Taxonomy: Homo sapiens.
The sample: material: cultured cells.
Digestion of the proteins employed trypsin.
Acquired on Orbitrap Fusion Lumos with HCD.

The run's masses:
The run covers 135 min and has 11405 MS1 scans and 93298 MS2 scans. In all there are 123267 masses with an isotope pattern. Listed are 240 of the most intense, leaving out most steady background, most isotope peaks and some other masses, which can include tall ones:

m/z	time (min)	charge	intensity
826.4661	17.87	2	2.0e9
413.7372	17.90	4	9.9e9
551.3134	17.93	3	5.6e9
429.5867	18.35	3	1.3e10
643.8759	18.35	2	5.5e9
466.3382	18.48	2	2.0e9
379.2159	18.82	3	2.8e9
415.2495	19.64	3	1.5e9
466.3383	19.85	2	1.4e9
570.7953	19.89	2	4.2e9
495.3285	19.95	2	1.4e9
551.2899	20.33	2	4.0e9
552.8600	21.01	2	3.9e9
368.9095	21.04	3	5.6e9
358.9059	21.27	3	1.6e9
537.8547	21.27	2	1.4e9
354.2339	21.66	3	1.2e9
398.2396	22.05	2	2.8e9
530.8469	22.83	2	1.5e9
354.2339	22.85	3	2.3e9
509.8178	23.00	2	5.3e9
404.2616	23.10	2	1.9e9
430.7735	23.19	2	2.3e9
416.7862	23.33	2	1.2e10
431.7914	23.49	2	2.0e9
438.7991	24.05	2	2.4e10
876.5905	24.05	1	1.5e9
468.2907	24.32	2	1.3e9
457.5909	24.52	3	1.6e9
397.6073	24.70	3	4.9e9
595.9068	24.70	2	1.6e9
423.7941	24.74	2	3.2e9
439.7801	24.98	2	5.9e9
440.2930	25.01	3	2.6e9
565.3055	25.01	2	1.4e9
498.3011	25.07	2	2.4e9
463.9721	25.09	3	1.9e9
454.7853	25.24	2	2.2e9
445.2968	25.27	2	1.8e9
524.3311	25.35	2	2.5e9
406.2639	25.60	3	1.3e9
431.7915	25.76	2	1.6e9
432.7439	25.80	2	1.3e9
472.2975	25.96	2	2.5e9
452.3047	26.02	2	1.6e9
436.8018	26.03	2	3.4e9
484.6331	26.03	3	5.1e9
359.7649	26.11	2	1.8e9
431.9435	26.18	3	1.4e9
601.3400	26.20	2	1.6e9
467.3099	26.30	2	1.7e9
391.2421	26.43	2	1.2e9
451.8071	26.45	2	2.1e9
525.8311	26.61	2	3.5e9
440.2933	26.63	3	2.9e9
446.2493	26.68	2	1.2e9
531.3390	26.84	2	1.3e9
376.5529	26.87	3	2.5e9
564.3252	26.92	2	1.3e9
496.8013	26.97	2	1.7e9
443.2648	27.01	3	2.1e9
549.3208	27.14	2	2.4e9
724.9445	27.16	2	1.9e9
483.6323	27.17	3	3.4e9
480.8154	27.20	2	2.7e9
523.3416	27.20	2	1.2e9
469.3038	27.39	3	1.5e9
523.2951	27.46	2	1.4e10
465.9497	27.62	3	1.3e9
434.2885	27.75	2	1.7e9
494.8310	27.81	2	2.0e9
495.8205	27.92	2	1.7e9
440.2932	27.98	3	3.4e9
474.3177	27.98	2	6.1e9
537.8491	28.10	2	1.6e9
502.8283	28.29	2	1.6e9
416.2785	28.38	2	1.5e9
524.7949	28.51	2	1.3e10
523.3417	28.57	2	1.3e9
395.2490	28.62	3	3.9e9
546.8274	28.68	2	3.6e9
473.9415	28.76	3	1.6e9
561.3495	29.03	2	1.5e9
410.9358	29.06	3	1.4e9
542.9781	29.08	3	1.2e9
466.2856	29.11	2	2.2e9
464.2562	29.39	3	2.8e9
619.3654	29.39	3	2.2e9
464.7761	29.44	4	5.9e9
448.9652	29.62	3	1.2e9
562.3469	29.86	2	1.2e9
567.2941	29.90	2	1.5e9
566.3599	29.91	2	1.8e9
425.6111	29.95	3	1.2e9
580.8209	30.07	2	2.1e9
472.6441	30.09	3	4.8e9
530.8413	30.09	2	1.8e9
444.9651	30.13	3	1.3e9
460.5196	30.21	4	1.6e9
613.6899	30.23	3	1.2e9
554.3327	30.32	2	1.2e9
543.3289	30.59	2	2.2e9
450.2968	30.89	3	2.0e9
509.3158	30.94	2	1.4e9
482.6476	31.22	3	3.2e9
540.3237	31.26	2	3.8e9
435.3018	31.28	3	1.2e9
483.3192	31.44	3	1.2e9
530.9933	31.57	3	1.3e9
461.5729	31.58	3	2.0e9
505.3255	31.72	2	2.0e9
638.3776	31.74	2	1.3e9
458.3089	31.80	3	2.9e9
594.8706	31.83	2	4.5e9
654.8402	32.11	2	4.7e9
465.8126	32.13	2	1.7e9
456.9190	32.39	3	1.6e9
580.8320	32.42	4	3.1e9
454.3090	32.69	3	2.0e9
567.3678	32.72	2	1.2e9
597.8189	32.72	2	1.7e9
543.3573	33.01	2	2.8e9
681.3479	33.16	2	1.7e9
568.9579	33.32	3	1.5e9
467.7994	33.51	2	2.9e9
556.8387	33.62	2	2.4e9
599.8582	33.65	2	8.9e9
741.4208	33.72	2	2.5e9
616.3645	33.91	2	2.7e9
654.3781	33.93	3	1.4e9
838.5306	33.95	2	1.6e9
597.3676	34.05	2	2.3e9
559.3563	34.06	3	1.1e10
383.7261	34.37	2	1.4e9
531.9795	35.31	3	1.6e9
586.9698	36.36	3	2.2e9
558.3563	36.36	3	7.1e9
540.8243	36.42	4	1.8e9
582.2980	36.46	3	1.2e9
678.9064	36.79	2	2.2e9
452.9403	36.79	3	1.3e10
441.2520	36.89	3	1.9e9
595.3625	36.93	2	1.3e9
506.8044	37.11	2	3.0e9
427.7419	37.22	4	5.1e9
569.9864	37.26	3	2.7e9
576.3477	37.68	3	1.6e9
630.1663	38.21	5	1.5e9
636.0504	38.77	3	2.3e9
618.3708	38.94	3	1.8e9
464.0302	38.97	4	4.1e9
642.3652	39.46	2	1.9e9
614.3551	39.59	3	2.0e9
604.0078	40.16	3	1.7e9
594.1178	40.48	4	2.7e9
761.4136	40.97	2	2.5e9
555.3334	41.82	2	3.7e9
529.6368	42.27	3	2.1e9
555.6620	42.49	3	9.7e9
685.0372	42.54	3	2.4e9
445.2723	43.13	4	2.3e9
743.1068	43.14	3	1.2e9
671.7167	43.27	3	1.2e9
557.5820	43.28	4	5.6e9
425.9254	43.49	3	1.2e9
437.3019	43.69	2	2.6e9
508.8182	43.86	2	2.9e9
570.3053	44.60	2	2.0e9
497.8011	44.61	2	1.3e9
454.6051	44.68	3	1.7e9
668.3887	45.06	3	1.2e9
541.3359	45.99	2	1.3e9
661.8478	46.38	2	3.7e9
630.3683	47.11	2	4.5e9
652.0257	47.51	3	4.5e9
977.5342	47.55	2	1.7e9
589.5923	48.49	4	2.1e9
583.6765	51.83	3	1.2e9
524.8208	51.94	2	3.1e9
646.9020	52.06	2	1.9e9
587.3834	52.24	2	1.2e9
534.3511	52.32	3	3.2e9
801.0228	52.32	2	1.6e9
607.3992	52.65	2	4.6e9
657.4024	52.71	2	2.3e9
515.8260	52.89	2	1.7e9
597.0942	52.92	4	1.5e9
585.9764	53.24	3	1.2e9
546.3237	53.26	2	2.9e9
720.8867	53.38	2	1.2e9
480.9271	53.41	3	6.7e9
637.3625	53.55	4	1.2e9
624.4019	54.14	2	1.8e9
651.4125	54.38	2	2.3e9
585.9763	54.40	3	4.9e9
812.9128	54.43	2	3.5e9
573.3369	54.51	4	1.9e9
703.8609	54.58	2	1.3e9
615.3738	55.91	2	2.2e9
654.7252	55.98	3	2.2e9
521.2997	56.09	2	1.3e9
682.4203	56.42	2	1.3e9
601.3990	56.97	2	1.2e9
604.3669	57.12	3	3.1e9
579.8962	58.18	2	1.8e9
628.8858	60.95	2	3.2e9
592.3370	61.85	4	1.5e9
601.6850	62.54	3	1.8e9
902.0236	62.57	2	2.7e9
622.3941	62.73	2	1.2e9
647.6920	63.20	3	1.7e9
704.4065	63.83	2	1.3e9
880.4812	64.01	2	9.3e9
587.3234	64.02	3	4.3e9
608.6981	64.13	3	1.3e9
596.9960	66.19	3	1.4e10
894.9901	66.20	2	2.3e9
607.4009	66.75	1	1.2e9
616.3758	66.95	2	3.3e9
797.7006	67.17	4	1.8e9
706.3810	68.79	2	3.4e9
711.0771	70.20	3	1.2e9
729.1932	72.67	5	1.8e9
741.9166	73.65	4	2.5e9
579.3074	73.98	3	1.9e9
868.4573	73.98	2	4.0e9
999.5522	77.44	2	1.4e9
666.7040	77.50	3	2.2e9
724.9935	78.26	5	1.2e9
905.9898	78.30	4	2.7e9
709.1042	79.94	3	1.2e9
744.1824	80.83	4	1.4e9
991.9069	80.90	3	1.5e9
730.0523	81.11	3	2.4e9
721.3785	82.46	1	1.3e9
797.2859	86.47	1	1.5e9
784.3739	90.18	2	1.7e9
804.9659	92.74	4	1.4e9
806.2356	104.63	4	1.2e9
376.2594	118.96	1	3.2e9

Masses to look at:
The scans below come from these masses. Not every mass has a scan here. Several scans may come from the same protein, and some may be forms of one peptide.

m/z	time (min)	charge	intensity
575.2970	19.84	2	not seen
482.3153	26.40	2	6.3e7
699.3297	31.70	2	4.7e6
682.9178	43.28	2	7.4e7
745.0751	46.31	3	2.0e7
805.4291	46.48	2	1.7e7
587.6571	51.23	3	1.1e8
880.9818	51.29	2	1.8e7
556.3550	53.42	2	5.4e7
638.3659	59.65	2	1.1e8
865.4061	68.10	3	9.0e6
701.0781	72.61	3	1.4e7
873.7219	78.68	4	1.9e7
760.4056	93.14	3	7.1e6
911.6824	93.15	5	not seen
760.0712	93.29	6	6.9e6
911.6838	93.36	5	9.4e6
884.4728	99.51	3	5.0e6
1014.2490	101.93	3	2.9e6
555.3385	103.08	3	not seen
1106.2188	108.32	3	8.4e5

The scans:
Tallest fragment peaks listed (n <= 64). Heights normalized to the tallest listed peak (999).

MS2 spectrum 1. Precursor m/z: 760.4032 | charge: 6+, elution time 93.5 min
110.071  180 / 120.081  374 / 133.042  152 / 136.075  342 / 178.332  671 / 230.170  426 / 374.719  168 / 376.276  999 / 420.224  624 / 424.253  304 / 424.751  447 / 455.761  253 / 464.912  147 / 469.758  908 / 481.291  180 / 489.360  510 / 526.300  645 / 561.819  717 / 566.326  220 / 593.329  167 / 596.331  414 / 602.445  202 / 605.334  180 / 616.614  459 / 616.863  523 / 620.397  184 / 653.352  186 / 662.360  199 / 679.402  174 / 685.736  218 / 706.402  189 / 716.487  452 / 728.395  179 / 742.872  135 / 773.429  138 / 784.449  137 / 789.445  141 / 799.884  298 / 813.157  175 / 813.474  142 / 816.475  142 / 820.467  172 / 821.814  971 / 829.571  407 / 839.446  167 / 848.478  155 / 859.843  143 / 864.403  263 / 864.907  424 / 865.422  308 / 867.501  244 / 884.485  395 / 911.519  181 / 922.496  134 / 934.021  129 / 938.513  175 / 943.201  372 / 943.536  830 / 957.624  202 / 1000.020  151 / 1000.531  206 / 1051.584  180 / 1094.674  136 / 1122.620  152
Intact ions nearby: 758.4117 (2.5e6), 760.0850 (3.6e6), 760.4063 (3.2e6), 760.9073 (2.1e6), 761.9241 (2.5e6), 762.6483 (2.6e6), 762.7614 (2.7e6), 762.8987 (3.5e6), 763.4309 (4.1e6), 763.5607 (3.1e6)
Putative IDs:
* [TMT6plex]-QAHLC[Carbamidomethyl]VLASNC[Carbamidomethyl]DEPMYVK[TMT6plex]LVEALC[Carbamidomethyl]AEHQINLIK[TMT6plex] via the M+3 peak (confidence 70%)
* [TMT6plex]-QAHLC[Carbamidomethyl]VLASN[Deamidated]C[Carbamidomethyl]DEPMYVK[TMT6plex]LVEALC[Carbamidomethyl]AEHQINLIK[TMT6plex] via the M+2 peak (confidence 25%)
Protein: Small ribosomal subunit protein eS12 (RPS12, P25398)
Identified fragments (best match): {"376.276": "y(1)", "489.360": "y(2)", "602.445": "y(3)", "716.487": "y(4)", "829.571": "y(5)", "957.624": "y(6)", "784.449": "y(11)^2", "884.485": "y(13)^2", "934.021": "y(14)^2", "943.201": "y(20)^3", "566.326": "b(3)", "839.446": "b(5)", "420.224": "b(5)^2", "938.513": "b(6)", "469.758": "b(6)^2", "1051.584": "b(7)", "526.300": "b(7)^2", "1122.620": "b(8)", "561.819": "b(8)^2", "605.334": "b(9)^2", "662.360": "b(10)^2", "799.884": "b(12)^2", "864.403": "b(13)^2", "596.331": "b(9)-H2O^2", "653.352": "b(10)-H2O^2", "620.397": "internal YVK[TMT6plex]", "110.071": "imm. H", "133.042": "imm. C(cam)", "136.075": "imm. Y", "230.170": "whole tag", "864.907": "b(13)^2 isotope", "943.536": "y(20)^3 isotope"}

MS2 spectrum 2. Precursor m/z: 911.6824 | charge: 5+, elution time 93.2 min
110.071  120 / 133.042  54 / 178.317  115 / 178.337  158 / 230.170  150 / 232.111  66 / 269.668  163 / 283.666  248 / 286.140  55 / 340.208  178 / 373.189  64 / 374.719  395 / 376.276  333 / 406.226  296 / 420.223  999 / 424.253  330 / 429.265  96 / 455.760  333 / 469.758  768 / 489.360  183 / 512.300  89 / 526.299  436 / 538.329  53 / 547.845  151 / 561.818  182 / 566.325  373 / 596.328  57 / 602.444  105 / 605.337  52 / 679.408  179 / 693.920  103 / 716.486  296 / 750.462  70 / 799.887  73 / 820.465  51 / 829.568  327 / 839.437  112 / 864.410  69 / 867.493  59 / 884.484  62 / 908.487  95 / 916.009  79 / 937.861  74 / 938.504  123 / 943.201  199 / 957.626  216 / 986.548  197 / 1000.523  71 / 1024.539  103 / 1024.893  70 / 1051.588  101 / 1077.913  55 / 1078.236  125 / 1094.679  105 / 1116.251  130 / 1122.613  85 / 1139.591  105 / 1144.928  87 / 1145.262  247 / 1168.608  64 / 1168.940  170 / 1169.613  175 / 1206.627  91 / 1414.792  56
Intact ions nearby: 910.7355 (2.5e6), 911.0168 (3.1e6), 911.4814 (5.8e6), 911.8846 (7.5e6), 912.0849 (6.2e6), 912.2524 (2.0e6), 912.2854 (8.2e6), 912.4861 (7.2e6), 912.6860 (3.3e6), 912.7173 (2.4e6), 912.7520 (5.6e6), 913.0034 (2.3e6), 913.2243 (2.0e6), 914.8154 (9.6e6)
Putative IDs:
* [TMT6plex]-QAHLC[Carbamidomethyl]VLASNC[Carbamidomethyl]DEPMYVK[TMT6plex]LVEALC[Carbamidomethyl]AEHQINLIK[TMT6plex] (confidence 99%)
Protein: Small ribosomal subunit protein eS12 (RPS12, P25398)
Identified fragments: {"376.276": "y(1)", "489.360": "y(2)", "602.444": "y(3)", "716.486": "y(4)", "829.568": "y(5)", "957.626": "y(6)", "1094.679": "y(7)", "547.845": "y(7)^2", "884.484": "y(13)^2", "943.201": "y(20)^3", "1077.913": "y(23)^3", "1144.928": "y(25)^3", "1168.608": "y(26)^3", "429.265": "b(2)", "566.325": "b(3)", "283.666": "b(3)^2", "679.408": "b(4)", "340.208": "b(4)^2", "839.437": "b(5)", "420.223": "b(5)^2", "938.504": "b(6)", "469.758": "b(6)^2", "1051.588": "b(7)", "526.299": "b(7)^2", "561.818": "b(8)^2", "605.337": "b(9)^2", "799.887": "b(12)^2", "864.410": "b(13)^2", "596.328": "b(9)-H2O^2", "538.329": "a(3)", "373.189": "internal LC[Carbamidomethyl]V", "110.071": "imm. H", "133.042": "imm. C(cam)", "230.170": "whole tag", "1145.262": "y(25)^3 isotope", "1168.940": "y(26)^3 isotope"}

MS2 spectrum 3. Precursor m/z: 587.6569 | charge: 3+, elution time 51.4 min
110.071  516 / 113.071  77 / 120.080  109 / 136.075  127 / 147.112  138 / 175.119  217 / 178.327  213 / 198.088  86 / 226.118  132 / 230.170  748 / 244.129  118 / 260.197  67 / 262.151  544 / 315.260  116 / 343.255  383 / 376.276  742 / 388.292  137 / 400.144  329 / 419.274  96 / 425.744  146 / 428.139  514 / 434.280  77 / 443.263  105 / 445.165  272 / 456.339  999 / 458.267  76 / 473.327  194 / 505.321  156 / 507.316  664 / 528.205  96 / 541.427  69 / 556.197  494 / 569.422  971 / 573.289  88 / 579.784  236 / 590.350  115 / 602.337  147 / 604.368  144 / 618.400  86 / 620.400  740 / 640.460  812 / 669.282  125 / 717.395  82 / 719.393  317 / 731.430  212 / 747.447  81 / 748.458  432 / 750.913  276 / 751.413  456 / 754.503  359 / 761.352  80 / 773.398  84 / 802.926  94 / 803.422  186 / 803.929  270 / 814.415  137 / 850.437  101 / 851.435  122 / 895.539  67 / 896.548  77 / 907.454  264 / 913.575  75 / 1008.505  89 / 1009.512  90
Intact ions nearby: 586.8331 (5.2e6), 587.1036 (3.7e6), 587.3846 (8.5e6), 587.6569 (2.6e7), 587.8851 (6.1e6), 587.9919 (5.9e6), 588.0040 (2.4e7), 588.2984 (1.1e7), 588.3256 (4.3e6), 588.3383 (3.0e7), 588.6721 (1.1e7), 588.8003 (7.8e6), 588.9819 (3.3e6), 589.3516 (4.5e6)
Putative IDs:
* [TMT6plex]-SSLAEYFK[TMT6plex]DSR (confidence 60%)
Protein: Nuclear RNA export factor 1 (NXF1, Q9UBU9), if the peptide is right
Identified fragments: {"175.119": "y(1)", "262.151": "y(2)", "717.395": "b(5)", "1009.512": "b(7)-H2O", "120.080": "imm. F", "136.075": "imm. Y", "230.170": "whole tag"}

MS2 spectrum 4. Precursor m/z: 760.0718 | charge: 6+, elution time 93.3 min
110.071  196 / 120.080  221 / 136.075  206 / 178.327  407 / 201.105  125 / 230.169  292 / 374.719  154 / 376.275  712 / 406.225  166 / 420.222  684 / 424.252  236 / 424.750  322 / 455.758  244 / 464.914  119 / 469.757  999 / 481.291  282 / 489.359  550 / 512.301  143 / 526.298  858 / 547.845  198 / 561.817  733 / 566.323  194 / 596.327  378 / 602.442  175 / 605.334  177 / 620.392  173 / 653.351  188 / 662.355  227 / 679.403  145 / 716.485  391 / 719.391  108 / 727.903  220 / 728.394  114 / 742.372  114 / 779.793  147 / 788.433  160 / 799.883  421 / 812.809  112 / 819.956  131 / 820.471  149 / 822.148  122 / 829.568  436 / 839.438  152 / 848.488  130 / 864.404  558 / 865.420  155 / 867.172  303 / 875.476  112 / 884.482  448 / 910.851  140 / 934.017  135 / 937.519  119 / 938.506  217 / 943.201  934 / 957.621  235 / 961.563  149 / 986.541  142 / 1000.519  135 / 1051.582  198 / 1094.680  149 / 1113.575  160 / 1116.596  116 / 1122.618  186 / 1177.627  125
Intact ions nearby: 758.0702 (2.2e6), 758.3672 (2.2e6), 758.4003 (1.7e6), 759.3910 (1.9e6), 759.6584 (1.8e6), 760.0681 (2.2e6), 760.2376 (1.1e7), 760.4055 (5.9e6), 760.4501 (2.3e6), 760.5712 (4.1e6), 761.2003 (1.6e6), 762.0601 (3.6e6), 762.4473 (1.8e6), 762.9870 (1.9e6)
Putative IDs:
* [TMT6plex]-QAHLC[Carbamidomethyl]VLASNC[Carbamidomethyl]DEPMYVK[TMT6plex]LVEALC[Carbamidomethyl]AEHQINLIK[TMT6plex] via the M+1 peak (confidence 98%)
Protein: Small ribosomal subunit protein eS12 (RPS12, P25398)
Identified fragments: {"376.275": "y(1)", "489.359": "y(2)", "602.442": "y(3)", "716.485": "y(4)", "829.568": "y(5)", "957.621": "y(6)", "1094.680": "y(7)", "547.845": "y(7)^2", "727.903": "y(10)^2", "819.956": "y(12)^2", "884.482": "y(13)^2", "934.017": "y(14)^2", "779.793": "y(16)^3", "812.809": "y(17)^3", "867.172": "y(18)^3", "910.851": "y(19)^3", "943.201": "y(20)^3", "566.323": "b(3)", "679.403": "b(4)", "839.438": "b(5)", "420.222": "b(5)^2", "938.506": "b(6)", "469.757": "b(6)^2", "1051.582": "b(7)", "526.298": "b(7)^2", "1122.618": "b(8)", "561.817": "b(8)^2", "605.334": "b(9)^2", "662.355": "b(10)^2", "742.372": "b(11)^2", "799.883": "b(12)^2", "864.404": "b(13)^2", "719.391": "y(10)-NH3^2", "875.476": "y(13)-H2O^2", "596.327": "b(9)-H2O^2", "653.351": "b(10)-H2O^2", "620.392": "internal YVK[TMT6plex]", "848.488": "internal PMYVK[TMT6plex]", "110.071": "imm. H", "136.075": "imm. Y", "230.169": "whole tag"}

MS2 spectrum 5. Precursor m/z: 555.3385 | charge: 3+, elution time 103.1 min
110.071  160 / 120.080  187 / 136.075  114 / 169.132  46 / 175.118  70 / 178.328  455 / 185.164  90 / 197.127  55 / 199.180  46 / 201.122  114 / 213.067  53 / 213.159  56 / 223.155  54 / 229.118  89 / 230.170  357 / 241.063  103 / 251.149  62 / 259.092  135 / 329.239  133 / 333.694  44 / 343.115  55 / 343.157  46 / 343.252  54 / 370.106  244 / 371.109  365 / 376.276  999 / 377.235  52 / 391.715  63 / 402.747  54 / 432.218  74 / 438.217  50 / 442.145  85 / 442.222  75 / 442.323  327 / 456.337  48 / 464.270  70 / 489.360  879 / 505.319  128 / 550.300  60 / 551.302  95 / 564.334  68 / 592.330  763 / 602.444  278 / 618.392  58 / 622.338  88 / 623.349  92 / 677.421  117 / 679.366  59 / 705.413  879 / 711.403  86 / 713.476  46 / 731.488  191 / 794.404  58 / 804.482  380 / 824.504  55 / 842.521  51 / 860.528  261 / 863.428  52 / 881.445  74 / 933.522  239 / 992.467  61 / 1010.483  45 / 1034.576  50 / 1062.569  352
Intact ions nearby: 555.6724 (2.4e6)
Putative IDs:
* [TMT6plex]-FSQLVEELLK[TMT6plex] (confidence 99%)
Protein: Breast cancer type 1 susceptibility protein (BRCA1, P38398)
Identified fragments: {"376.276": "y(1)", "489.360": "y(2)", "602.444": "y(3)", "731.488": "y(4)", "860.528": "y(5)", "377.235": "b(1)", "464.270": "b(2)", "592.330": "b(3)", "705.413": "b(4)", "804.482": "b(5)", "933.522": "b(6)", "1062.569": "b(7)", "713.476": "y(4)-H2O", "842.521": "y(5)-H2O", "564.334": "a(3)", "677.421": "a(4)", "1034.576": "a(7)", "185.164": "internal LV-CO", "201.122": "internal VE-CO", "213.159": "internal LV", "229.118": "internal VE", "259.092": "internal EE", "120.080": "imm. F", "230.170": "whole tag"}

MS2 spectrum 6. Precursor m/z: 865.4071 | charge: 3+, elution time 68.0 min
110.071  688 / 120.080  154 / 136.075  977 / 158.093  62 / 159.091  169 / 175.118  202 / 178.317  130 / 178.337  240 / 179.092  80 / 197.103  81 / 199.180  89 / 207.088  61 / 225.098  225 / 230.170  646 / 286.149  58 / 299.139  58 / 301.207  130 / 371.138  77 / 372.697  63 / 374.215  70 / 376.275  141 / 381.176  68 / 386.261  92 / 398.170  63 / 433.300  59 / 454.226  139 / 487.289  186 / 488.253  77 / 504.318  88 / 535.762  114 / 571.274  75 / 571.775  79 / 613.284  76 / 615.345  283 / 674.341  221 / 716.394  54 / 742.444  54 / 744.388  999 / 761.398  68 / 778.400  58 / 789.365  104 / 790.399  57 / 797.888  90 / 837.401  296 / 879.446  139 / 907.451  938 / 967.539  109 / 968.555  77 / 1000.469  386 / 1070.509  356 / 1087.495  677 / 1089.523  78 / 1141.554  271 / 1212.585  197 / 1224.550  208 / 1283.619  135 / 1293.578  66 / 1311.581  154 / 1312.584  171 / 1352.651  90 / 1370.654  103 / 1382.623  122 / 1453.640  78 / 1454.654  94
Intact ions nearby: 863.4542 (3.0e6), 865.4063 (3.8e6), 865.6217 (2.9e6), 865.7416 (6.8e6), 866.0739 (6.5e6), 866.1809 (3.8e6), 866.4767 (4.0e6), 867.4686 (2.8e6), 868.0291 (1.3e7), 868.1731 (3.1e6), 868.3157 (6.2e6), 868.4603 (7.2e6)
Putative IDs:
* [TMT6plex]-AWQEYYAAASHSYYWNAQR (confidence 99%)
Protein: Probable ATP-dependent RNA helicase DDX20 (DDX20, Q9UHI6)
Identified fragments: {"175.118": "y(1)", "374.215": "y(3)", "488.253": "y(4)", "674.341": "y(5)", "837.401": "y(6)", "1000.469": "y(7)", "1087.495": "y(8)", "1224.550": "y(9)", "1311.581": "y(10)", "1382.623": "y(11)", "1453.640": "y(12)", "301.207": "b(1)", "487.289": "b(2)", "615.345": "b(3)", "744.388": "b(4)", "907.451": "b(5)", "1070.509": "b(6)", "1141.554": "b(7)", "1212.585": "b(8)", "1283.619": "b(9)", "1370.654": "b(10)", "797.888": "b(12)^2", "158.093": "y(1)-NH3", "286.149": "y(2)-NH3", "1293.578": "y(10)-H2O", "1352.651": "b(10)-H2O", "789.365": "b(12)-NH3^2", "716.394": "a(4)", "197.103": "internal SH-CO", "207.088": "internal SH-H2O", "225.098": "internal SH", "398.170": "internal YYA", "110.071": "imm. H", "136.075": "imm. Y", "159.091": "imm. W", "230.170": "whole tag", "1312.584": "y(10) isotope", "1454.654": "y(12) isotope"}

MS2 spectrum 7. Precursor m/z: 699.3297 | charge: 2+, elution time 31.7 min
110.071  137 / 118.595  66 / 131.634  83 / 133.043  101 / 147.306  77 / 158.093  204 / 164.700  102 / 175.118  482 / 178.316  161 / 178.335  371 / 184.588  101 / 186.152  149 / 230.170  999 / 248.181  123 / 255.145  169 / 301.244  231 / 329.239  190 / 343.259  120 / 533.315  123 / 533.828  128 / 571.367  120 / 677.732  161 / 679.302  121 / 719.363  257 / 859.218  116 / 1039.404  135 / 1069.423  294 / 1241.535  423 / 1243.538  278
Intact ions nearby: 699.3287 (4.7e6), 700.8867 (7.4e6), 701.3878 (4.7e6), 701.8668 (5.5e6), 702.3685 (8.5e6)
Putative IDs:
* [TMT6plex]-VC[Carbamidomethyl]TEC[Carbamidomethyl]C[Carbamidomethyl]LAR (confidence 99%)
Protein: Semaphorin-3B (SEMA3B, Q13214)
Identified fragments: {"175.118": "y(1)", "679.302": "y(5)", "1069.423": "y(8)", "329.239": "b(1)", "719.363": "b(4)", "158.093": "y(1)-NH3", "301.244": "a(1)", "133.043": "imm. C(cam)", "230.170": "whole tag"}

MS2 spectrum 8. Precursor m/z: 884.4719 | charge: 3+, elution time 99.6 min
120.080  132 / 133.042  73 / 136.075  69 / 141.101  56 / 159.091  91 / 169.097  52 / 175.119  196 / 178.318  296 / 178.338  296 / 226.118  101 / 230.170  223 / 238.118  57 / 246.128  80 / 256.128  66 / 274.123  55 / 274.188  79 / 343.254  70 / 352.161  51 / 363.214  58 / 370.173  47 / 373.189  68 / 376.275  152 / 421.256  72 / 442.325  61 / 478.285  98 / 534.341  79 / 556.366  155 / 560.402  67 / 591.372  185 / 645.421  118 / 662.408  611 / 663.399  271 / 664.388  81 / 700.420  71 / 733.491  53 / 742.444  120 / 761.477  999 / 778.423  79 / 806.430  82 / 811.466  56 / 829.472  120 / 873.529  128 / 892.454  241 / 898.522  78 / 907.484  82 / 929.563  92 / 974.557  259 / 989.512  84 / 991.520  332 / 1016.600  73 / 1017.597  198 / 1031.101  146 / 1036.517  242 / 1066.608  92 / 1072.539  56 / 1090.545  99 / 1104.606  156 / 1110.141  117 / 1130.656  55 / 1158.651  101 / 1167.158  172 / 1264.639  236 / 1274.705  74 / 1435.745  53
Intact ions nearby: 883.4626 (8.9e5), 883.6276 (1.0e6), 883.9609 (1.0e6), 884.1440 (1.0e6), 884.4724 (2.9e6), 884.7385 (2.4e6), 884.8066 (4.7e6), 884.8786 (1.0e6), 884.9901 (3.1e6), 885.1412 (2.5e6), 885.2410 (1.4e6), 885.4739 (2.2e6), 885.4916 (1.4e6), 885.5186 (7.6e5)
Putative IDs:
* [TMT6plex]-TFIAVPASNSGLC[Carbamidomethyl]IVNDELFVR (confidence 99%)
Protein: Nuclear RNA export factor 1 (NXF1, Q9UBU9)
Identified fragments: {"175.119": "y(1)", "274.188": "y(2)", "421.256": "y(3)", "534.341": "y(4)", "892.454": "y(7)", "991.520": "y(8)", "1104.606": "y(9)", "1264.639": "y(10)", "478.285": "b(2)", "591.372": "b(3)", "662.408": "b(4)", "761.477": "b(5)", "929.563": "b(7)", "1016.600": "b(8)", "1274.705": "b(11)", "141.101": "internal PA-CO", "169.097": "internal PA", "238.118": "internal PAS-H2O", "246.128": "internal LC[Carbamidomethyl]-CO", "256.128": "internal PAS", "274.123": "internal LC[Carbamidomethyl]", "370.173": "internal PASN", "373.189": "internal C[Carbamidomethyl]IV", "120.080": "imm. F", "133.042": "imm. C(cam)", "230.170": "whole tag"}
Probable co-eluting peptide: [TMT6plex]-LVNWSC[Carbamidomethyl]TLNSAISDIEVDK[TMT6plex]K[TMT6plex]ELTGR, charge 4, m/z 884.74; its peaks: b(2) 442.325, b(3) 556.366, b(4) 742.444, b(5) 829.472, b(6) 989.512

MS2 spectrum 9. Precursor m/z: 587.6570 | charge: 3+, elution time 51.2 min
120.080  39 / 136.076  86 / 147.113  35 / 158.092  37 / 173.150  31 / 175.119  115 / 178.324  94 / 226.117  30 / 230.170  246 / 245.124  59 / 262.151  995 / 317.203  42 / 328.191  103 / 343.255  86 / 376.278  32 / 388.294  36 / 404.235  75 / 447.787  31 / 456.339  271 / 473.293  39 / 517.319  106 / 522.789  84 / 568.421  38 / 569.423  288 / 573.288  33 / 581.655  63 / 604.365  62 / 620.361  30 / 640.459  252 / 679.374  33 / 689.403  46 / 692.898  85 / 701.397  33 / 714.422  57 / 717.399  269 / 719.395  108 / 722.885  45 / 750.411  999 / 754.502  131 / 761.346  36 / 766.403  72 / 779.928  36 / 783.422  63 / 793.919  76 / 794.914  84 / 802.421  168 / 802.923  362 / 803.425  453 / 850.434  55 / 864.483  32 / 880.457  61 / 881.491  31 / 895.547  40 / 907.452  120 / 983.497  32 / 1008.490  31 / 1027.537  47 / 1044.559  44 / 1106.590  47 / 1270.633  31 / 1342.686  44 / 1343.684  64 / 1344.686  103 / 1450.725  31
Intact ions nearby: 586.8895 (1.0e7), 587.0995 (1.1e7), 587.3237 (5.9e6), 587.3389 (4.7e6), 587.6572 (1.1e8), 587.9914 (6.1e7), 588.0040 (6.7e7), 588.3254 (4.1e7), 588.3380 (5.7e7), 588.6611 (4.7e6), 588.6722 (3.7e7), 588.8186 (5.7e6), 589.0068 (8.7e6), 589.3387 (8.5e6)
Putative IDs:
* [TMT6plex]-SSLAEYFK[TMT6plex]DSR (confidence 99%)
Protein: Nuclear RNA export factor 1 (NXF1, Q9UBU9)
Identified fragments: {"175.119": "y(1)", "262.151": "y(2)", "1044.559": "y(6)", "522.789": "y(6)^2", "679.374": "y(9)^2", "722.885": "y(10)^2", "317.203": "b(1)", "404.235": "b(2)", "517.319": "b(3)", "717.399": "b(5)", "880.457": "b(6)", "1027.537": "b(7)", "692.898": "b(8)^2", "750.411": "b(9)^2", "158.092": "y(1)-NH3", "245.124": "y(2)-NH3", "864.483": "y(5)-NH3", "689.403": "a(5)", "581.655": "prec-H2O^3", "473.293": "internal K[TMT6plex]D", "620.361": "internal FK[TMT6plex]D", "783.422": "internal YFK[TMT6plex]D", "120.080": "imm. F", "136.076": "imm. Y", "230.170": "whole tag"}

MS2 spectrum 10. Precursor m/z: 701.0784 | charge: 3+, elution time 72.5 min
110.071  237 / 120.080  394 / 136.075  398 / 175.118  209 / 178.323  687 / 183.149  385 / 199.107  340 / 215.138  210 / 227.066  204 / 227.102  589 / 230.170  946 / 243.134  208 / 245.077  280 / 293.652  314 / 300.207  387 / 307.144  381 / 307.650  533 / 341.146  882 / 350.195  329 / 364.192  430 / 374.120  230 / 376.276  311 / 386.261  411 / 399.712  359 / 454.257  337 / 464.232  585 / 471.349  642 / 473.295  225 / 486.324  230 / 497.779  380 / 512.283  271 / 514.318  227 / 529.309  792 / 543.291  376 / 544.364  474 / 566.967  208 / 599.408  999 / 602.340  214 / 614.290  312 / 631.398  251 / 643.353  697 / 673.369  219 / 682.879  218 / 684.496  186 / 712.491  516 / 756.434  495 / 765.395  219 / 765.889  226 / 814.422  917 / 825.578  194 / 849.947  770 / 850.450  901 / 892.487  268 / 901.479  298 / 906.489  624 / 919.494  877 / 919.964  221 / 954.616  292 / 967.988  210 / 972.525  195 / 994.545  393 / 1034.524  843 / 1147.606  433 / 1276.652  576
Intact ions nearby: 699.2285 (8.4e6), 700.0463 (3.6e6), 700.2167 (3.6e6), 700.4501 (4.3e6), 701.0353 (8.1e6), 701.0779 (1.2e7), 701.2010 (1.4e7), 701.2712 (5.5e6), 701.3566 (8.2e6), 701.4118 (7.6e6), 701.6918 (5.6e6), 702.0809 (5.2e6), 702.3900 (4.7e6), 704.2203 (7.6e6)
Putative IDs:
* IK[TMT6plex]QLIELDYLNPGSIR (confidence 99%)
Protein: Probable ATP-dependent RNA helicase DDX20 (DDX20, Q9UHI6)
Identified fragments: {"175.118": "y(1)", "529.309": "y(5)", "643.353": "y(6)", "756.434": "y(7)", "919.494": "y(8)", "1034.524": "y(9)", "1147.606": "y(10)", "1276.652": "y(11)", "471.349": "b(2)", "599.408": "b(3)", "300.207": "b(3)^2", "712.491": "b(4)", "825.578": "b(5)", "954.616": "b(6)", "512.283": "y(5)-NH3", "901.479": "y(8)-H2O", "684.496": "a(4)", "136.075": "imm. Y", "230.170": "whole tag"}

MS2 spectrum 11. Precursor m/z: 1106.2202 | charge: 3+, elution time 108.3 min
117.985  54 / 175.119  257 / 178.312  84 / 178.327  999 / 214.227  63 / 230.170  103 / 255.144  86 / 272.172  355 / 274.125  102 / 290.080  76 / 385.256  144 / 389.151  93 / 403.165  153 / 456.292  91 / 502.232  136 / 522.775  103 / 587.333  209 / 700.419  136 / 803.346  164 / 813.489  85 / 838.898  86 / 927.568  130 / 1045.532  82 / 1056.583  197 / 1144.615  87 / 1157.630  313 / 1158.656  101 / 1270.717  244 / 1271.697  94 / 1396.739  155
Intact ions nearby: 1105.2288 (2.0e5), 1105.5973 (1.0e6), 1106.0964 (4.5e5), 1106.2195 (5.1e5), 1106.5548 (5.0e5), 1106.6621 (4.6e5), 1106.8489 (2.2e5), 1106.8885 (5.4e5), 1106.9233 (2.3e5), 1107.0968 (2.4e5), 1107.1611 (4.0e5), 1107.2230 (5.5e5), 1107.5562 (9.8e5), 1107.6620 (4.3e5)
Putative IDs:
* LC[Carbamidomethyl]EVTEAIGDC[Carbamidomethyl]ENLSELILTENLLMALPR (confidence 99%)
Protein: Protein scribble homolog (SCRIB, Q14160)
Identified fragments: {"175.119": "y(1)", "272.172": "y(2)", "385.256": "y(3)", "456.292": "y(4)", "587.333": "y(5)", "700.419": "y(6)", "1056.583": "y(9)", "1157.630": "y(10)", "1270.717": "y(11)", "274.125": "b(2)", "403.165": "b(3)", "502.232": "b(4)", "255.144": "y(2)-NH3", "290.080": "internal C[Carbamidomethyl]E", "389.151": "internal C[Carbamidomethyl]EV"}

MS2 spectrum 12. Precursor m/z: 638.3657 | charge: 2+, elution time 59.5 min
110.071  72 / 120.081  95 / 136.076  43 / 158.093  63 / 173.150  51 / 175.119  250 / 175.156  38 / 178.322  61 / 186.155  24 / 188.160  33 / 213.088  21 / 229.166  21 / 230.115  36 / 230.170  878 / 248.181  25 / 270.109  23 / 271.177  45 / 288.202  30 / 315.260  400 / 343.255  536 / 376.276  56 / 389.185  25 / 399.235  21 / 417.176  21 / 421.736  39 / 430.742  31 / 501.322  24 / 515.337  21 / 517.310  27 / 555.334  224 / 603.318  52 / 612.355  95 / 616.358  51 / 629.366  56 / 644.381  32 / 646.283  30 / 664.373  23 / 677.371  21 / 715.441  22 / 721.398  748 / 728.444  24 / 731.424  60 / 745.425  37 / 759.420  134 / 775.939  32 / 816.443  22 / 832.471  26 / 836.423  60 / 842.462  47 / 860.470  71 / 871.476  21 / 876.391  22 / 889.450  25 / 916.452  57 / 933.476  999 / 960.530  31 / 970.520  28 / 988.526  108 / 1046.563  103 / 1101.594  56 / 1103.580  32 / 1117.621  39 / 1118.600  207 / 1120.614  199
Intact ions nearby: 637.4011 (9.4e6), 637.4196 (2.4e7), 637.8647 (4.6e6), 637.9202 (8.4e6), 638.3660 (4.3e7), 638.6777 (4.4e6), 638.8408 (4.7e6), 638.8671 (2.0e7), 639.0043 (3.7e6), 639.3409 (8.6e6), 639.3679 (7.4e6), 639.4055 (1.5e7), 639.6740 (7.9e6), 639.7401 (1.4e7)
Putative IDs:
* [TMT6plex]-LPDGFTQLR (confidence 99%)
Protein: Protein scribble homolog (SCRIB, Q14160)
Identified fragments: {"175.119": "y(1)", "288.202": "y(2)", "517.310": "y(4)", "664.373": "y(5)", "721.398": "y(6)", "836.423": "y(7)", "933.476": "y(8)", "343.255": "b(1)", "555.334": "b(3)", "612.355": "b(4)", "759.420": "b(5)", "860.470": "b(6)", "988.526": "b(7)", "158.093": "y(1)-NH3", "271.177": "y(2)-NH3", "399.235": "y(3)-NH3", "916.452": "y(8)-NH3", "842.462": "b(6)-H2O", "970.520": "b(7)-H2O", "315.260": "a(1)", "731.424": "a(5)", "832.471": "a(6)", "960.530": "a(7)", "629.366": "prec-H2O^2", "213.088": "internal PD", "230.115": "internal TQ", "270.109": "internal PDG", "417.176": "internal PDGF", "646.283": "internal PDGFTQ", "120.081": "imm. F", "230.170": "whole tag"}

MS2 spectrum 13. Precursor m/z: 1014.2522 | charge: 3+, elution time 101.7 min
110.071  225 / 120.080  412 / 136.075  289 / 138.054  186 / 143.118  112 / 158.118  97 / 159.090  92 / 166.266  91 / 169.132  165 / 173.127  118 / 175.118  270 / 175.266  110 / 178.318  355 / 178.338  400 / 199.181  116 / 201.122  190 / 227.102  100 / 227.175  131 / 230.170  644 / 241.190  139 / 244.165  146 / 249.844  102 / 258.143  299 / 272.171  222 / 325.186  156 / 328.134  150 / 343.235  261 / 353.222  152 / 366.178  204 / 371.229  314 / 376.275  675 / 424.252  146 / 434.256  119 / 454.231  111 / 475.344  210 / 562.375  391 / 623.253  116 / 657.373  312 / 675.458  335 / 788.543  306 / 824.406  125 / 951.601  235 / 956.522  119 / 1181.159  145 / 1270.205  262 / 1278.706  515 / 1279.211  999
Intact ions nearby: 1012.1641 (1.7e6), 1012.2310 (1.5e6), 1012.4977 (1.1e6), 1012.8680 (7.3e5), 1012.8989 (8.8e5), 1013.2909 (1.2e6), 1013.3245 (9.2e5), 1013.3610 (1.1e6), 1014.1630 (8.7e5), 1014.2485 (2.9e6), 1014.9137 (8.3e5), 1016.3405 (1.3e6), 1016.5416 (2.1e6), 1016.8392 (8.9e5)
Putative IDs: not identified

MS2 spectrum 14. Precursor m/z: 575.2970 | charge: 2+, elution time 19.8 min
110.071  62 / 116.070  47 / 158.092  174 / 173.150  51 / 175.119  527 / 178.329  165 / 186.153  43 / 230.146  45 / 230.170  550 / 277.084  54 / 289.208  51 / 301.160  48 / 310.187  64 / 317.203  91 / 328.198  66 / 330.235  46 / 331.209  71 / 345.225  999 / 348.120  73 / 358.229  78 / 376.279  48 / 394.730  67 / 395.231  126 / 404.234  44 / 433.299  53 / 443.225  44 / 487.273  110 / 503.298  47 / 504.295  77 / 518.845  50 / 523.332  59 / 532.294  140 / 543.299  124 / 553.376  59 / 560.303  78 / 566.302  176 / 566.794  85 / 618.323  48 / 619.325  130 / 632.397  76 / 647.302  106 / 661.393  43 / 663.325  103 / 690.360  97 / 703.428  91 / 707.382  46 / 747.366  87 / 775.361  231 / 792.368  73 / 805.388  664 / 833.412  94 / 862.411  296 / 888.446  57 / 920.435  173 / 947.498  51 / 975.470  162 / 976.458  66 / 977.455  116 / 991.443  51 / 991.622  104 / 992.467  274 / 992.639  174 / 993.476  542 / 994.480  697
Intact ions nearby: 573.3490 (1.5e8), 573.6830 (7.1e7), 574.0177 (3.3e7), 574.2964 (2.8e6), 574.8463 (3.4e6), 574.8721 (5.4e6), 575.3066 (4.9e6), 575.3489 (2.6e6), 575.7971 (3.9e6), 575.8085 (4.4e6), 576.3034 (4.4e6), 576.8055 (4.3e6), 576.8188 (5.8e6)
Putative IDs:
* [TMT6plex]-QEC[Carbamidomethyl]QLSR (confidence 99%)
Protein: KN motif and ankyrin repeat domain-containing protein 2 (KANK2, Q63ZY3)
Identified fragments: {"175.119": "y(1)", "503.298": "y(4)", "663.325": "y(5)", "792.368": "y(6)", "358.229": "b(1)", "487.273": "b(2)", "647.302": "b(3)", "775.361": "b(4)", "888.446": "b(5)", "975.470": "b(6)", "158.092": "y(1)-NH3", "330.235": "a(1)", "747.366": "a(4)", "230.170": "whole tag"}

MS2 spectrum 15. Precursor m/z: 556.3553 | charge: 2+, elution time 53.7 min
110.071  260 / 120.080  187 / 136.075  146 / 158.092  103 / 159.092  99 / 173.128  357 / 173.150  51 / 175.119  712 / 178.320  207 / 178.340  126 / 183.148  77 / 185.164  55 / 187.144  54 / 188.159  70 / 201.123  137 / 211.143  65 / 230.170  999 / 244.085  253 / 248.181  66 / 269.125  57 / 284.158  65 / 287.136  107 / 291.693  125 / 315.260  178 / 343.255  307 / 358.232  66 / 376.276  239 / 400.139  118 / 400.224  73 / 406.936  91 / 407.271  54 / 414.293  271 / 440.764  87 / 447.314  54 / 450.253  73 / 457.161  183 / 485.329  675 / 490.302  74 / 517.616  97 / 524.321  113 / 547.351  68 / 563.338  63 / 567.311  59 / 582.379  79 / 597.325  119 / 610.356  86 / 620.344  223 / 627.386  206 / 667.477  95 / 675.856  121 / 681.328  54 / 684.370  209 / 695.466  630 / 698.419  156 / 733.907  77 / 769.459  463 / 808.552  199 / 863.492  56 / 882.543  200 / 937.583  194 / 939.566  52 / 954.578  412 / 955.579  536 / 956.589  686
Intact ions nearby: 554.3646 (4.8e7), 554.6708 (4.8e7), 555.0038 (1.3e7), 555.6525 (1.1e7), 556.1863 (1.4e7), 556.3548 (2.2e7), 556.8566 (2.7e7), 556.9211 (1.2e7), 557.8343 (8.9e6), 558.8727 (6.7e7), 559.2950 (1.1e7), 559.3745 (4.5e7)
Putative IDs:
* [TMT6plex]-LAAPLLER (confidence 99%)
Protein: Kinesin-like protein KIF14 (KIF14, Q15058)
Identified fragments: {"175.119": "y(1)", "627.386": "y(5)", "698.419": "y(6)", "769.459": "y(7)", "343.255": "b(1)", "414.293": "b(2)", "485.329": "b(3)", "582.379": "b(4)", "695.466": "b(5)", "808.552": "b(6)", "937.583": "b(7)", "158.092": "y(1)-NH3", "287.136": "y(2)-NH3", "400.224": "y(3)-NH3", "610.356": "y(5)-NH3", "315.260": "a(1)", "547.351": "prec-H2O^2", "230.170": "whole tag"}

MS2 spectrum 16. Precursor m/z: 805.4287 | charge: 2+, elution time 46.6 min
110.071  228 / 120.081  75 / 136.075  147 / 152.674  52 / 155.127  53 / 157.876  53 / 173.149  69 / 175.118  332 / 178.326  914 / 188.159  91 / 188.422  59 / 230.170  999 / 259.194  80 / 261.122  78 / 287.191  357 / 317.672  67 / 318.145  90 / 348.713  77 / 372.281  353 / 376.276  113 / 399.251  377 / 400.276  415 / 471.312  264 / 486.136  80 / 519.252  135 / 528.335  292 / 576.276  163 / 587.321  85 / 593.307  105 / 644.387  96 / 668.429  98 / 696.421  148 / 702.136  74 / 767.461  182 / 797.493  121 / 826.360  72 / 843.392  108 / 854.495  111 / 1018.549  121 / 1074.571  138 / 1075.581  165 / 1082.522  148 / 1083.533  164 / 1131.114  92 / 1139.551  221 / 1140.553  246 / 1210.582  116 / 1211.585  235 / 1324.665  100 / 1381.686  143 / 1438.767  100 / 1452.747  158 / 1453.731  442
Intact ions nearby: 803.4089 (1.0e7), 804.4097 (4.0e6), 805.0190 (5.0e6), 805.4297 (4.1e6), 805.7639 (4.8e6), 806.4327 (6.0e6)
Putative IDs:
* [TMT6plex]-GLAGPAASYGPYTR (confidence 99%)
Protein: Forkhead box protein L2 (FOXL2, P58012)
Identified fragments: {"175.118": "y(1)", "593.307": "y(5)", "843.392": "y(7)", "1082.522": "y(10)", "1139.551": "y(11)", "1210.582": "y(12)", "287.191": "b(1)", "400.276": "b(2)", "471.312": "b(3)", "528.335": "b(4)", "696.421": "b(6)", "767.461": "b(7)", "854.495": "b(8)", "1074.571": "b(10)", "519.252": "y(4)-NH3", "576.276": "y(5)-NH3", "826.360": "y(7)-NH3", "259.194": "a(1)", "372.281": "a(2)", "668.429": "a(6)", "318.145": "internal YGP", "136.075": "imm. Y", "230.170": "whole tag", "1075.581": "b(10) isotope", "1083.533": "y(10) isotope", "1140.553": "y(11) isotope"}

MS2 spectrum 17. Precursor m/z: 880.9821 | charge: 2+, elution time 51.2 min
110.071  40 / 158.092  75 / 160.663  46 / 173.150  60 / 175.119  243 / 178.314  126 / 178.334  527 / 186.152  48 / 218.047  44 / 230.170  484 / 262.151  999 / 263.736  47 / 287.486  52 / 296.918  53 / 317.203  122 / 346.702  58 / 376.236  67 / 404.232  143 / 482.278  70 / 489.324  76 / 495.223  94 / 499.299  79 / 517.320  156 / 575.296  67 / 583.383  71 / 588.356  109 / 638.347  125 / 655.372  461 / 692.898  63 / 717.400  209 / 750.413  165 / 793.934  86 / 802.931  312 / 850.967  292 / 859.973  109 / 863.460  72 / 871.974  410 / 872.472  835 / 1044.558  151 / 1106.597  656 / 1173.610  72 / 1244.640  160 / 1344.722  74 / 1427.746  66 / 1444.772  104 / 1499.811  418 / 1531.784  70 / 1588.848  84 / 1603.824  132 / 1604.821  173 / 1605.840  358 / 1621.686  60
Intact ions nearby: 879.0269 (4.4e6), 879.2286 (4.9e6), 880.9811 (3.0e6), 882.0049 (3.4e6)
The same neutral mass as scan 9, at another charge and at about the same time. The peaks in common include scan 9's b(2), b(3), b(5), b(8)^2, b(9)^2, y(1), y(2) and y(6).
Putative IDs:
* [TMT6plex]-SSLAEYFK[TMT6plex]DSR (confidence 99%)
Protein: Nuclear RNA export factor 1 (NXF1, Q9UBU9)
Identified fragments: {"175.119": "y(1)", "262.151": "y(2)", "1044.558": "y(6)", "1173.610": "y(7)", "1244.640": "y(8)", "1444.772": "y(10)", "317.203": "b(1)", "404.232": "b(2)", "517.320": "b(3)", "588.356": "b(4)", "717.400": "b(5)", "692.898": "b(8)^2", "1499.811": "b(9)", "750.413": "b(9)^2", "793.934": "b(10)^2", "158.092": "y(1)-NH3", "1427.746": "y(10)-NH3", "376.236": "a(2)", "489.324": "a(3)", "871.974": "prec-H2O^2", "872.472": "prec-NH3^2", "230.170": "whole tag"}

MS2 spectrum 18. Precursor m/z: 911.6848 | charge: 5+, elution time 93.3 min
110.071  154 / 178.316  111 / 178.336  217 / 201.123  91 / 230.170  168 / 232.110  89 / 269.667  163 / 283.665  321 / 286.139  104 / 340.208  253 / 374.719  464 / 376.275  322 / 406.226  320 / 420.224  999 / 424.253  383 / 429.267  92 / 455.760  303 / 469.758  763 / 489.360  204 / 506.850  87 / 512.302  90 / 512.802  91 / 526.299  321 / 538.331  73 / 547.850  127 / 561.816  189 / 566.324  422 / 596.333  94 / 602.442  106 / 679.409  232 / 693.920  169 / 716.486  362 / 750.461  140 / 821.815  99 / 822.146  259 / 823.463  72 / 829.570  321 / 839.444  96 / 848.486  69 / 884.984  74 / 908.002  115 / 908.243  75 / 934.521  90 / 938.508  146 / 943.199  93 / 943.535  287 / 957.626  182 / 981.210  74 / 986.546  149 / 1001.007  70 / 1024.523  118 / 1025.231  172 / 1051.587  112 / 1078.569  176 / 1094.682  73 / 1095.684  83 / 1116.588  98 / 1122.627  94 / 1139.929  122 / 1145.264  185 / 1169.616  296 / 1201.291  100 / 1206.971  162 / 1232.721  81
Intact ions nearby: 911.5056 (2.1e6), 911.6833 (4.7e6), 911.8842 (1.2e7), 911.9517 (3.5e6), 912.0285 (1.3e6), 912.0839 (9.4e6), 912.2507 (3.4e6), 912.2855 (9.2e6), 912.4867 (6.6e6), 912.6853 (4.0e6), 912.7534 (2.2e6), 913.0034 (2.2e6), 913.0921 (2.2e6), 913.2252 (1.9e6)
The same precursor as scan 2 and at about the same time. Recurring here: scan 2's y(2), y(3), y(4), y(5), y(6), y(7), y(7)^2 and y(20)^3.
Putative IDs:
* [TMT6plex]-QAHLC[Carbamidomethyl]VLASNC[Carbamidomethyl]DEPMYVK[TMT6plex]LVEALC[Carbamidomethyl]AEHQINLIK[TMT6plex] (confidence 90%)
Protein: Small ribosomal subunit protein eS12 (RPS12, P25398)
Identified fragments: {"376.275": "y(1)", "489.360": "y(2)", "602.442": "y(3)", "716.486": "y(4)", "829.570": "y(5)", "957.626": "y(6)", "1094.682": "y(7)", "547.850": "y(7)^2", "943.199": "y(20)^3", "429.267": "b(2)", "566.324": "b(3)", "283.665": "b(3)^2", "679.409": "b(4)", "340.208": "b(4)^2", "839.444": "b(5)", "420.224": "b(5)^2", "938.508": "b(6)", "469.758": "b(6)^2", "1051.587": "b(7)", "526.299": "b(7)^2", "1122.627": "b(8)", "561.816": "b(8)^2", "596.333": "b(9)-H2O^2", "538.331": "a(3)", "848.486": "internal PMYVK[TMT6plex]", "110.071": "imm. H", "230.170": "whole tag", "943.535": "y(20)^3 isotope", "1095.684": "y(7) isotope"}

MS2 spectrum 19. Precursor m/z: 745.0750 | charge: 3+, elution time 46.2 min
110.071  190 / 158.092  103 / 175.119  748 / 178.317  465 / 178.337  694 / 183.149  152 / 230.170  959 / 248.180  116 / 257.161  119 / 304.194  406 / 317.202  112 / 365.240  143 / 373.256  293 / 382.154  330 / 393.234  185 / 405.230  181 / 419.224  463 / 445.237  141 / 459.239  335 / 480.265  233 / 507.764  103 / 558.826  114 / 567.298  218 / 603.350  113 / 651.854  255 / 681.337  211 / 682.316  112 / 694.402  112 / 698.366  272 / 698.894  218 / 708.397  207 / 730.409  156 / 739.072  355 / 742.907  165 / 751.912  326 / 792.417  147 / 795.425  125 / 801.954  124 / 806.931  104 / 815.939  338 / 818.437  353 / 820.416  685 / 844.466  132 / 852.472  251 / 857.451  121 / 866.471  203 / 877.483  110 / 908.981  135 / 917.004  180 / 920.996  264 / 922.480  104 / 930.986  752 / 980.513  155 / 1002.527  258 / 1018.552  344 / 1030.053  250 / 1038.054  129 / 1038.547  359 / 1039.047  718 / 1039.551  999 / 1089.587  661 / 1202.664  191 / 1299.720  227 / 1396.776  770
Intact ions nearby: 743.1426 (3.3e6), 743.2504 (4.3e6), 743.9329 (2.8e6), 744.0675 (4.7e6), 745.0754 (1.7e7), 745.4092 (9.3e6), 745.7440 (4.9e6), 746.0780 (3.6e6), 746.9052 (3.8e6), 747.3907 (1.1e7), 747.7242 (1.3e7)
Putative IDs:
* [TMT6plex]-YSSNRPPIASLSQTEVVR (confidence 99%)
Protein: Kinesin-like protein KIF14 (KIF14, Q15058)
Identified fragments: {"175.119": "y(1)", "373.256": "y(3)", "603.350": "y(5)", "818.437": "y(7)", "1018.552": "y(9)", "1089.587": "y(10)", "1202.664": "y(11)", "1299.720": "y(12)", "1396.776": "y(13)", "698.894": "y(13)^2", "877.483": "y(16)^2", "920.996": "y(17)^2", "393.234": "b(1)", "480.265": "b(2)", "567.298": "b(3)", "681.337": "b(4)", "419.224": "b(5)^2", "651.854": "b(10)^2", "708.397": "b(11)^2", "751.912": "b(12)^2", "815.939": "b(13)^2", "866.471": "b(14)^2", "930.986": "b(15)^2", "980.513": "b(16)^2", "1030.053": "b(17)^2", "158.092": "y(1)-NH3", "257.161": "y(2)-NH3", "820.416": "b(5)-NH3", "459.239": "b(6)-NH3^2", "507.764": "b(7)-NH3^2", "742.907": "b(12)-H2O^2", "806.931": "b(13)-H2O^2", "857.451": "b(14)-H2O^2", "922.480": "b(15)-NH3^2", "365.240": "a(1)", "739.072": "prec-H2O^3", "230.170": "whole tag"}

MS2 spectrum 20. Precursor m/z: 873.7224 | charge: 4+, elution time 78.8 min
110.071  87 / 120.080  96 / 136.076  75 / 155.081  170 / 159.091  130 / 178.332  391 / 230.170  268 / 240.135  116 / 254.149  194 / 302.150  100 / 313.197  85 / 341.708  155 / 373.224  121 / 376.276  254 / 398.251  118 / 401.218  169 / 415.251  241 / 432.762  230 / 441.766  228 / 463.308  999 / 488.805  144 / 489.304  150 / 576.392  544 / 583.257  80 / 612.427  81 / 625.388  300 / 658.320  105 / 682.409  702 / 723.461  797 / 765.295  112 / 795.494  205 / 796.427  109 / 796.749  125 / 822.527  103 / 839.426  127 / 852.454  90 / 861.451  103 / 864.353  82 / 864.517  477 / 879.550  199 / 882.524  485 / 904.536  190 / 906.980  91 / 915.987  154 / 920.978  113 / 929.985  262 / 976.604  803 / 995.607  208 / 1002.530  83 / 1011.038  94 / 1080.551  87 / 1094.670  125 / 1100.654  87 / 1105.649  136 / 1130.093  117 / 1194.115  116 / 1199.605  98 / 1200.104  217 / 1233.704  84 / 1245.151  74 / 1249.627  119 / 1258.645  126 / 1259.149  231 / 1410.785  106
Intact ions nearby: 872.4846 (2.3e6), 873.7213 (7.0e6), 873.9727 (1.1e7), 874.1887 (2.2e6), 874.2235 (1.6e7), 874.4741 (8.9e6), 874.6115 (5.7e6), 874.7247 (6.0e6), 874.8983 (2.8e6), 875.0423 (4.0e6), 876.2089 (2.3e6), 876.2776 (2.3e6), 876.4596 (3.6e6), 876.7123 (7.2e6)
Putative IDs:
* [TMT6plex]-AGGPLGLSIVGGSDHSSHPFGVQEPGVFISK[TMT6plex] (confidence 99%)
Protein: Protein scribble homolog (SCRIB, Q14160)
Identified fragments: {"376.276": "y(1)", "463.308": "y(2)", "576.392": "y(3)", "723.461": "y(4)", "822.527": "y(5)", "879.550": "y(6)", "976.604": "y(7)", "488.805": "y(7)^2", "1105.649": "y(8)", "1233.704": "y(9)", "1199.605": "y(21)^2", "415.251": "b(3)", "625.388": "b(5)", "682.409": "b(6)", "795.494": "b(7)", "882.524": "b(8)", "995.607": "b(9)", "1094.670": "b(10)", "1410.785": "b(14)", "861.451": "b(17)^2", "929.985": "b(18)^2", "1080.551": "b(21)^2", "1130.093": "b(22)^2", "1194.115": "b(23)^2", "1258.645": "b(24)^2", "839.426": "b(24)^3", "864.517": "b(8)-H2O", "852.454": "b(17)-H2O^2", "920.978": "b(18)-H2O^2", "1249.627": "b(24)-H2O^2", "155.081": "internal GP", "254.149": "internal PGV", "302.150": "internal PFG", "401.218": "internal PFGV", "658.320": "internal PFGVQE", "110.071": "imm. H", "120.080": "imm. F", "230.170": "whole tag", "489.304": "y(7)^2 isotope", "1200.104": "y(21)^2 isotope", "1259.149": "b(24)^2 isotope"}

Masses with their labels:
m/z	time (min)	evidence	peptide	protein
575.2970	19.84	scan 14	[TMT6plex]-QEC[Carbamidomethyl]QLSR	KANK2
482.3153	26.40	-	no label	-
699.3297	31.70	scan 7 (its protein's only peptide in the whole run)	[TMT6plex]-VC[Carbamidomethyl]TEC[Carbamidomethyl]C[Carbamidomethyl]LAR	SEMA3B (rests on one peptide)
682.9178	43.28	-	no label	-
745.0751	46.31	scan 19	[TMT6plex]-YSSNRPPIASLSQTEVVR	KIF14
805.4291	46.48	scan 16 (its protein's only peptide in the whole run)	[TMT6plex]-GLAGPAASYGPYTR	FOXL2 (rests on one peptide)
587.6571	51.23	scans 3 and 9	[TMT6plex]-SSLAEYFK[TMT6plex]DSR	NXF1
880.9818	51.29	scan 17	[TMT6plex]-SSLAEYFK[TMT6plex]DSR	NXF1
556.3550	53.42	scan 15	[TMT6plex]-LAAPLLER	KIF14
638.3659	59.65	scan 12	[TMT6plex]-LPDGFTQLR	SCRIB
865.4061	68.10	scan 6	[TMT6plex]-AWQEYYAAASHSYYWNAQR	DDX20
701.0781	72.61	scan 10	IK[TMT6plex]QLIELDYLNPGSIR	DDX20
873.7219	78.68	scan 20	[TMT6plex]-AGGPLGLSIVGGSDHSSHPFGVQEPGVFISK[TMT6plex]	SCRIB
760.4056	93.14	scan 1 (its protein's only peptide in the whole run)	[TMT6plex]-QAHLC[Carbamidomethyl]VLASNC[Carbamidomethyl]DEPMYVK[TMT6plex]LVEALC[Carbamidomethyl]AEHQINLIK[TMT6plex] via the M+3 peak (uncertain)	RPS12 (rests on one peptide)
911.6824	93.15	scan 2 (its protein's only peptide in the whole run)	[TMT6plex]-QAHLC[Carbamidomethyl]VLASNC[Carbamidomethyl]DEPMYVK[TMT6plex]LVEALC[Carbamidomethyl]AEHQINLIK[TMT6plex]	RPS12 (rests on one peptide)
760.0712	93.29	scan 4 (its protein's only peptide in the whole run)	[TMT6plex]-QAHLC[Carbamidomethyl]VLASNC[Carbamidomethyl]DEPMYVK[TMT6plex]LVEALC[Carbamidomethyl]AEHQINLIK[TMT6plex] via the M+1 peak	RPS12 (rests on one peptide)
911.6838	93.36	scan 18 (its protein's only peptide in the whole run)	[TMT6plex]-QAHLC[Carbamidomethyl]VLASNC[Carbamidomethyl]DEPMYVK[TMT6plex]LVEALC[Carbamidomethyl]AEHQINLIK[TMT6plex]	RPS12 (rests on one peptide)
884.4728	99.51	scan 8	[TMT6plex]-TFIAVPASNSGLC[Carbamidomethyl]IVNDELFVR	NXF1
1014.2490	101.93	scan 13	no label	-
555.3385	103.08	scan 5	[TMT6plex]-FSQLVEELLK[TMT6plex]	BRCA1
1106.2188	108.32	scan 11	LC[Carbamidomethyl]EVTEAIGDC[Carbamidomethyl]ENLSELILTENLLMALPR	SCRIB

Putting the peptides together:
- Scans 6 and 10: 2 peptides of Probable ATP-dependent RNA helicase DDX20 (DDX20, Q9UHI6). These scans cover residues 191-206 and 783-801 of its 824 residues.
- Scans 8, 9 and 17: 2 peptides of Nuclear RNA export factor 1 (NXF1, Q9UBU9). These scans cover residues 430-440 and 516-537 of its 619 residues. Scan 3 may belong here too.
- Scans 11, 12 and 20: 3 peptides of Protein scribble homolog (SCRIB, Q14160). These scans cover residues 120-128, 278-306 and 1010-1040 of its 1655 residues.
- Scans 15 and 19: 2 peptides of Kinesin-like protein KIF14 (KIF14, Q15058). These scans cover residues 214-231 and 427-434 of its 1648 residues.